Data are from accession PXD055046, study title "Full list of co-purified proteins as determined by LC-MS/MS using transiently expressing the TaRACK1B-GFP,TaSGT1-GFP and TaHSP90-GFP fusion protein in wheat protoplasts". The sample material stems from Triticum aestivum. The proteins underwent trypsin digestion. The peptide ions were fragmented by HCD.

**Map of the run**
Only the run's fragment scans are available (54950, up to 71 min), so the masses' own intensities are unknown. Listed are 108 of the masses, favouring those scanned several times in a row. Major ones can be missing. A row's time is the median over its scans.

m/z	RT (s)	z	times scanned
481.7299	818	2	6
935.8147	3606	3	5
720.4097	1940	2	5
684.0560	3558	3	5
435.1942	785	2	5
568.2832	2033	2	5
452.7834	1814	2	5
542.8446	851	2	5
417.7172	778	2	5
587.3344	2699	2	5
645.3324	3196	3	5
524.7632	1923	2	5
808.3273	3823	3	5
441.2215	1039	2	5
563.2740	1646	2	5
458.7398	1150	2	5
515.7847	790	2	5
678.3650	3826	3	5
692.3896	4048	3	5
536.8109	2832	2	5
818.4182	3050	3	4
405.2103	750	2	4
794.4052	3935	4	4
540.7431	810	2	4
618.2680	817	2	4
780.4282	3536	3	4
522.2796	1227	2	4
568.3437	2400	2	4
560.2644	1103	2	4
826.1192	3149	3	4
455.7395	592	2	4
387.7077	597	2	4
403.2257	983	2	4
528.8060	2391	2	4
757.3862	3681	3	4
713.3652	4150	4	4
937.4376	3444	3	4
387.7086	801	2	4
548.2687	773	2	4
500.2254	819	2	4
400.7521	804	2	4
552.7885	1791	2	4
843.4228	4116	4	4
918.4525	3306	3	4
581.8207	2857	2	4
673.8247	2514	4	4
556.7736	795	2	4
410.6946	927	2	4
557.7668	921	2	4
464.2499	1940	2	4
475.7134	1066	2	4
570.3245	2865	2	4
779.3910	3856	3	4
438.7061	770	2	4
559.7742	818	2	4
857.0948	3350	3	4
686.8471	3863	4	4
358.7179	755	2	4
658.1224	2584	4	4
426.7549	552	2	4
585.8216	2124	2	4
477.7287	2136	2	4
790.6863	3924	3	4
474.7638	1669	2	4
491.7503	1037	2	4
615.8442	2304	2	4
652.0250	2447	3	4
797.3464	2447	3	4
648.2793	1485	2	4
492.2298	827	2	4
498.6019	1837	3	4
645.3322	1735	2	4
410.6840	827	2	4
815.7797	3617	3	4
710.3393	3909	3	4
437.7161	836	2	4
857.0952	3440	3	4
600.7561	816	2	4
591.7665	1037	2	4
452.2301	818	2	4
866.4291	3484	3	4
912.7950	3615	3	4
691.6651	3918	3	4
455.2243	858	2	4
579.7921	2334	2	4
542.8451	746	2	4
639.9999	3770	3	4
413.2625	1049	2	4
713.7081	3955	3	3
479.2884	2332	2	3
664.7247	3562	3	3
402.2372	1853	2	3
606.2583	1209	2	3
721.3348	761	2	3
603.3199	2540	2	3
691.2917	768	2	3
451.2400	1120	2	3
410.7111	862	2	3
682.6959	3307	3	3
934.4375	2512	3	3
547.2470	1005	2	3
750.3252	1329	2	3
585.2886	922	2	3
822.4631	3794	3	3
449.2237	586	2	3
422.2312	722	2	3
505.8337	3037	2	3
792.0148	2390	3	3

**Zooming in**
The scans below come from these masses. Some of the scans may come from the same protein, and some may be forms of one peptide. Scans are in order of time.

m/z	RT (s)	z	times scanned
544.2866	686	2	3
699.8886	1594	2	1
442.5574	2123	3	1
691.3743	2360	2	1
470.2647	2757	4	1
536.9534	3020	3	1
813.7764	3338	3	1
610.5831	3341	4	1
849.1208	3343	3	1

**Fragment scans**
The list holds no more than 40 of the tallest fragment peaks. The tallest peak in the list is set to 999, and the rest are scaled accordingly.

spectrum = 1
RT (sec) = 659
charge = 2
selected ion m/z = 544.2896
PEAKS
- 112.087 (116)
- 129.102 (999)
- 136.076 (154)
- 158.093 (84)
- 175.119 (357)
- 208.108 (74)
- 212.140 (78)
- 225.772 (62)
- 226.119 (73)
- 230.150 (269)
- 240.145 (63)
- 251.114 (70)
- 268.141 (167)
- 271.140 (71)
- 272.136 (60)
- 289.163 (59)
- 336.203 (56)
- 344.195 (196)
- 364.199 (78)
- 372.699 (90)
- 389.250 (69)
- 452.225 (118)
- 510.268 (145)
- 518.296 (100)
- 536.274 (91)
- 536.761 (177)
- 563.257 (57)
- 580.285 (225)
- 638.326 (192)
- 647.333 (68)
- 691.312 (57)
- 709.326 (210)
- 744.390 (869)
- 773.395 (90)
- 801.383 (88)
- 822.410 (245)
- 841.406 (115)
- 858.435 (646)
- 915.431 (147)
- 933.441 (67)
Proposed sequence: TKNPEEITR
ID confidence: 99%
Peak annotations: 744.390 = y6 | 858.435 = y7 | 175.119 = y1 | 230.150 = b2 | 344.195 = b3 | 112.087 = imm. R-NH3 | 841.406 = y7-NH3 | 518.296 = y4 | 372.699 = y6²⁺ | 158.093 = y1-NH3 | 212.140 = b2-H2O | 389.250 = y3 | 647.333 = y5

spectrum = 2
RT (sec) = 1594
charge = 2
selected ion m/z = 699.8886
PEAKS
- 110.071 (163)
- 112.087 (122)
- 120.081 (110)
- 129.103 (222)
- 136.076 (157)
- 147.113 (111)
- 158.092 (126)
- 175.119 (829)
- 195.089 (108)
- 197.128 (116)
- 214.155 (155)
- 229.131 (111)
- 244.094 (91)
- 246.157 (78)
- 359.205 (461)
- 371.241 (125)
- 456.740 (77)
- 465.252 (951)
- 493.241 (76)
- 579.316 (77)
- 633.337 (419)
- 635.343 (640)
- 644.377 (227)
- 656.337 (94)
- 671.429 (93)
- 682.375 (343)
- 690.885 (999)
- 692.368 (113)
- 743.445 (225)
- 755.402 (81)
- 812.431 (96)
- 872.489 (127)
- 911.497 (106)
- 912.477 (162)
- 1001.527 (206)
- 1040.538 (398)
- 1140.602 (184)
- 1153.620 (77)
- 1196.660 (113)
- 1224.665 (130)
Proposed sequence: QIREEVGVEIAR
ID confidence: 99%
Peak annotations: 690.885 = parent-H2O²⁺ | 175.119 = y1 | 1040.538 = b9 | 644.377 = y6 | 743.445 = y7 | 1001.527 = y9 | 1140.602 = y10-NH3 | 214.155 = a2 | 1224.665 = b11 | 872.489 = y8 | 158.092 = y1-NH3 | 112.087 = imm. R-NH3 | 1196.660 = a11 | 229.131 = y2-NH3 | 911.497 = b8 | 812.431 = b7 | 656.337 = b5 | 755.402 = b6 | 246.157 = y2 | 579.316 = y10²⁺ | 1153.620 = b10

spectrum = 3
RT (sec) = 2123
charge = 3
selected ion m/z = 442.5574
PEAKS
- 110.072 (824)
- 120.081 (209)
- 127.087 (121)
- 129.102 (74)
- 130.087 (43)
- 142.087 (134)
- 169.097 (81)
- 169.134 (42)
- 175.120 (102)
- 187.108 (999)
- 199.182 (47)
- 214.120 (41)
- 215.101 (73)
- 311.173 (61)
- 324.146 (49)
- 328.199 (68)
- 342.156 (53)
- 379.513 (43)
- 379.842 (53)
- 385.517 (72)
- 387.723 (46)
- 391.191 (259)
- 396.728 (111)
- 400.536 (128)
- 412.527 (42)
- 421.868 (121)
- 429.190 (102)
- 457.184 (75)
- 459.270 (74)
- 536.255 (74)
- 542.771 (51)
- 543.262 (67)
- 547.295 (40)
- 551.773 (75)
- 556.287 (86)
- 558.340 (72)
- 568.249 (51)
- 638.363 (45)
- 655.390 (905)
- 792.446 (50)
Proposed sequence: DVDGFHPVNIGR
ID confidence: 99%
Peak annotations: 187.108 = a2 | 655.390 = y6 | 110.072 = imm. H | 120.081 = imm. F | 396.728 = y7²⁺ | 175.120 = y1 | 556.287 = y10²⁺ | 457.184 = DGFH internal | 459.270 = y4 | 215.101 = b2 | 558.340 = y5 | 328.199 = y6²⁺ | 311.173 = PVN internal | 342.156 = GFH internal | 792.446 = y7 | 638.363 = y6-NH3 | 214.120 = VN internal

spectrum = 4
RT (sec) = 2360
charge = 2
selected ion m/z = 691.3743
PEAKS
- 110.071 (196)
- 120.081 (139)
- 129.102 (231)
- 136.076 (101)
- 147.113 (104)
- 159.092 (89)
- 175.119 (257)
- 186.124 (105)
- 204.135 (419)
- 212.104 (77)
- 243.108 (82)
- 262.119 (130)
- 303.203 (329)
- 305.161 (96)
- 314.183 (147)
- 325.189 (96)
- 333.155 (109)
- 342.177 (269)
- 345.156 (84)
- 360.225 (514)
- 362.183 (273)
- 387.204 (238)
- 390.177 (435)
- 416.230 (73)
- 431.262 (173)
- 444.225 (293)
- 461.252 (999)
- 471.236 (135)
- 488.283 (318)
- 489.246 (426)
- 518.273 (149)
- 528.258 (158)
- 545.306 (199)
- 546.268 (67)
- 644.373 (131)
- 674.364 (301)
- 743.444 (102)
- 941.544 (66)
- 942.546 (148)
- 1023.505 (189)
Relative to scan 2, this peptide measures about 17.03 Da lighter. The peaks in common include that scan's y1, y6 and y7. Shifted by that mass: that scan's b9 to 1023.505.
Proposed sequence: [-17.0265]-QIREEVGVEIAR
ID confidence: 90%
Peak annotations: 488.283 = y4 | 175.119 = y1 | 1023.505 = b9 | 644.373 = y6 | 743.444 = y7

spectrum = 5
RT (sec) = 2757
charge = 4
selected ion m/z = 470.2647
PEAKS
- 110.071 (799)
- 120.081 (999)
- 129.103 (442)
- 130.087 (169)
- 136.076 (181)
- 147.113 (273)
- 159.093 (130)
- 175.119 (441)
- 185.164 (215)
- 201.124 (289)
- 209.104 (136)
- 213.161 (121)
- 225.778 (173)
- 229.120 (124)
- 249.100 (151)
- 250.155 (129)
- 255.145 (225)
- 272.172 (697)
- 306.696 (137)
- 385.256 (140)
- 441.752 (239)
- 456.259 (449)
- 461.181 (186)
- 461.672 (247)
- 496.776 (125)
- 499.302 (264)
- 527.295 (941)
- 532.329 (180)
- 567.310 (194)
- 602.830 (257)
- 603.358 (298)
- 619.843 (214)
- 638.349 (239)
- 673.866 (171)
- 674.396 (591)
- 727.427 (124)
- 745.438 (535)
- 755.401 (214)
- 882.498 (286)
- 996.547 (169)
Proposed sequence: LRGEALDLQHAAAFLPR
ID confidence: 99%
Peak annotations: 120.081 = imm. F | 527.295 = b5 | 110.071 = imm. H | 272.172 = y2 | 674.396 = y6 | 745.438 = y7 | 456.259 = b4 | 175.119 = y1 | 603.358 = y5 | 201.124 = LD-CO internal | 882.498 = y8 | 499.302 = a5 | 602.830 = b11²⁺ | 638.349 = b12²⁺ | 441.752 = y8²⁺ | 255.145 = y2-NH3 | 755.401 = b7 | 619.843 = y11²⁺ | 567.310 = b10²⁺ | 532.329 = y4 | 673.866 = b13²⁺ | 996.547 = b9 | 385.256 = y3 | 209.104 = HA internal | 229.120 = LD internal

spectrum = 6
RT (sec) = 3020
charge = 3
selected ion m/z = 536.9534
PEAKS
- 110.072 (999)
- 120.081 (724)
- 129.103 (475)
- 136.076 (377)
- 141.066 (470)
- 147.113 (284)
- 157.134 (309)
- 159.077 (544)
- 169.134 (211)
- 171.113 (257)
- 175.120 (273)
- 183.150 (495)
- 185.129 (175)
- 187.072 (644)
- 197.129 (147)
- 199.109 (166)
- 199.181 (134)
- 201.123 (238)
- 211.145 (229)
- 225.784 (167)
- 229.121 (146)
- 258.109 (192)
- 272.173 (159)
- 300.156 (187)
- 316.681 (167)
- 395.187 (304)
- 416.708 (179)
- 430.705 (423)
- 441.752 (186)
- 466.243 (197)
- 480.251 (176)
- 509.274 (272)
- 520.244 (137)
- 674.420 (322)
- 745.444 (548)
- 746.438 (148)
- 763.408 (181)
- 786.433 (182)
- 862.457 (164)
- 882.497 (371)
Against scan 5, this peptide measures about 269.19 Da lighter. Shared peaks include that scan's y1, y2, y7, y8 and y8²⁺. Moved by the same mass: scan 5's b4 to 187.072 (b2 here), b5 to 258.109 (b3 here).
Proposed sequence: GEALDLQHAAAFLPR
ID confidence: 90%
Peak annotations: 110.072 = imm. H | 120.081 = imm. F | 187.072 = b2 | 745.444 = y7 | 159.077 = a2 | 882.497 = y8 | 175.120 = y1 | 258.109 = b3 | 300.156 = ALD internal | 441.752 = y8²⁺ | 272.173 = y2

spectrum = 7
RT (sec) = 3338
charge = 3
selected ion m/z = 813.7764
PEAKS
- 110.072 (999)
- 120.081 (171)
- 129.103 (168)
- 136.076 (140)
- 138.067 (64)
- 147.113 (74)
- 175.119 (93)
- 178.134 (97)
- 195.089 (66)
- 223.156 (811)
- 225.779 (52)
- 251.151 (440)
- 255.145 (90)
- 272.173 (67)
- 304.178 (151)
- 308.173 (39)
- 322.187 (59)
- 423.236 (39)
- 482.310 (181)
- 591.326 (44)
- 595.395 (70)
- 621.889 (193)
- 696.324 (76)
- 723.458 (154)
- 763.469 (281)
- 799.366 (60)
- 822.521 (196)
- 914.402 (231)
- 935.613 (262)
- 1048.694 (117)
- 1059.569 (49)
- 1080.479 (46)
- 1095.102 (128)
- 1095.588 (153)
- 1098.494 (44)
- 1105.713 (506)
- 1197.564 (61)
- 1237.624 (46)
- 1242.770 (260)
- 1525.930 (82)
Proposed sequence: HIATFNDDPSVHGILVQLPLPR
ID confidence: 99%
Peak annotations: 110.072 = imm. H | 223.156 = a2 | 1105.713 = y10 | 251.151 = b2 | 763.469 = y14²⁺ | 935.613 = y8 | 1242.770 = y11 | 914.402 = b8 | 822.521 = y7 | 621.889 = y11²⁺ | 482.310 = y4 | 120.081 = imm. F | 723.458 = y6 | 304.178 = b3-H2O | 1095.102 = y20²⁺ | 1048.694 = y9 | 175.119 = y1 | 255.145 = y2-NH3 | 1525.930 = y14 | 696.324 = b13²⁺ | 595.395 = y5 | 272.173 = y2 | 195.089 = HG internal | 1197.564 = b11 | 322.187 = b3 | 1059.569 = y19²⁺ | 1080.479 = b10-H2O | 1098.494 = b10 | 591.326 = PSVHGI internal | 308.173 = HGI internal | 423.236 = b4

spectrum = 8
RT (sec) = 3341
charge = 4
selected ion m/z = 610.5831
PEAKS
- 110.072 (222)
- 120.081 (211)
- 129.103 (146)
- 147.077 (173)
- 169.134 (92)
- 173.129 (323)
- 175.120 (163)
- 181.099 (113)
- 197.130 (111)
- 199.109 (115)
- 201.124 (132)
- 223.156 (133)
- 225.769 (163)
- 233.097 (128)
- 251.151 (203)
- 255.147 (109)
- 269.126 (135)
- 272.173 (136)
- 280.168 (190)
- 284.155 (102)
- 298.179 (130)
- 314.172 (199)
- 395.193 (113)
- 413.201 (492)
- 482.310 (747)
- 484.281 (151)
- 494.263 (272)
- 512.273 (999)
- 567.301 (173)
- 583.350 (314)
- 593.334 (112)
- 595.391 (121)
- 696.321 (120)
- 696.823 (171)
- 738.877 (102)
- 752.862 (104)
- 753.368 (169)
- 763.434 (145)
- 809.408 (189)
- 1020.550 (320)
The same neutral mass as scan 7, in a different charge state and at about the same time. Recurring here: scan 7's b2, b13²⁺, y1, y2, y4 and y5.
Proposed sequence: HIATFNDDPSVHGILVQLPLPR
ID confidence: 90%
Peak annotations: 482.310 = y4 | 110.072 = imm. H | 120.081 = imm. F | 251.151 = b2 | 809.408 = b15²⁺ | 696.823 = b13²⁺ isotope | 753.368 = b14²⁺ isotope | 175.120 = y1 | 272.173 = y2 | 223.156 = a2 | 595.391 = y5 | 696.321 = b13²⁺ | 255.147 = y2-NH3 | 752.862 = b14²⁺

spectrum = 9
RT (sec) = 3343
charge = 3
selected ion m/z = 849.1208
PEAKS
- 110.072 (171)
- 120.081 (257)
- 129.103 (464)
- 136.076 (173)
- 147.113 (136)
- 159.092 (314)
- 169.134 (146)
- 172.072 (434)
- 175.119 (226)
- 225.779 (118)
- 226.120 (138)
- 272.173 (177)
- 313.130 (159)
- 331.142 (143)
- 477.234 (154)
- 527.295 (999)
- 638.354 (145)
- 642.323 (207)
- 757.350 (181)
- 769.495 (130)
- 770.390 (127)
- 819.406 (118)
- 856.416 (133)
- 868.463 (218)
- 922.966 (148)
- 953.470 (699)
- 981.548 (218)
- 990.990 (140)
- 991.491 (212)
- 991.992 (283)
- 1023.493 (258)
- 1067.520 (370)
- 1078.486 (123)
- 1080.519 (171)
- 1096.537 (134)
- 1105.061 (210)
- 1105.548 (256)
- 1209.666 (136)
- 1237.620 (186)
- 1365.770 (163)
Proposed sequence: GSWIKPGAAIIDVGINPVDDPASPR
ID confidence: 99%
Peak annotations: 527.295 = y5 | 953.470 = y9 | 1067.520 = y10 | 159.092 = imm. W | 175.119 = y1 | 868.463 = b9 | 981.548 = b10 | 642.323 = y6 | 1237.620 = y12 | 757.350 = y7 | 272.173 = y2 | 1365.770 = b14 | 313.130 = b3-H2O | 477.234 = y9²⁺ | 331.142 = b3 | 226.120 = PGA internal | 1209.666 = b12 | 856.416 = y8

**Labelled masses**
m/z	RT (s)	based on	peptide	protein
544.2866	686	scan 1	TKNPEEITR	Uncharacterized protein (A0A3B6NLG8)
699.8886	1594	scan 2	QIREEVGVEIAR	Uncharacterized protein (A0A3B6NLG8)
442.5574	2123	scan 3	DVDGFHPVNIGR	Uncharacterized protein (A0A3B6NLG8)
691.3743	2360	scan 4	[-17.0265]-QIREEVGVEIAR	Uncharacterized protein (A0A3B6NLG8)
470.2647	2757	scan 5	LRGEALDLQHAAAFLPR	L-lactate dehydrogenase (A0A7H4LBP8)
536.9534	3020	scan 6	GEALDLQHAAAFLPR	L-lactate dehydrogenase (A0A7H4LBP8)
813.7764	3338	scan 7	HIATFNDDPSVHGILVQLPLPR	Uncharacterized protein (A0A3B6NLG8)
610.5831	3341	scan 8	HIATFNDDPSVHGILVQLPLPR	Uncharacterized protein (A0A3B6NLG8)
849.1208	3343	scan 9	GSWIKPGAAIIDVGINPVDDPASPR	Uncharacterized protein (A0A3B6NLG8)

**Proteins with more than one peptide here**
- Scans 1, 2, 3, 4, 7, 8 and 9: 5 peptides of Uncharacterized protein (LOC123131903, A0A3B6NLG8). These scans cover residues 93-104, 161-182, 198-209, 274-282 and 299-323 of its 373 residues.
- Scans 5 and 6: 2 peptides of L-lactate dehydrogenase (CAMPLR22A2D_LOCUS629, A0A7H4LBP8). These scans cover residues 81-97 of its 376 residues.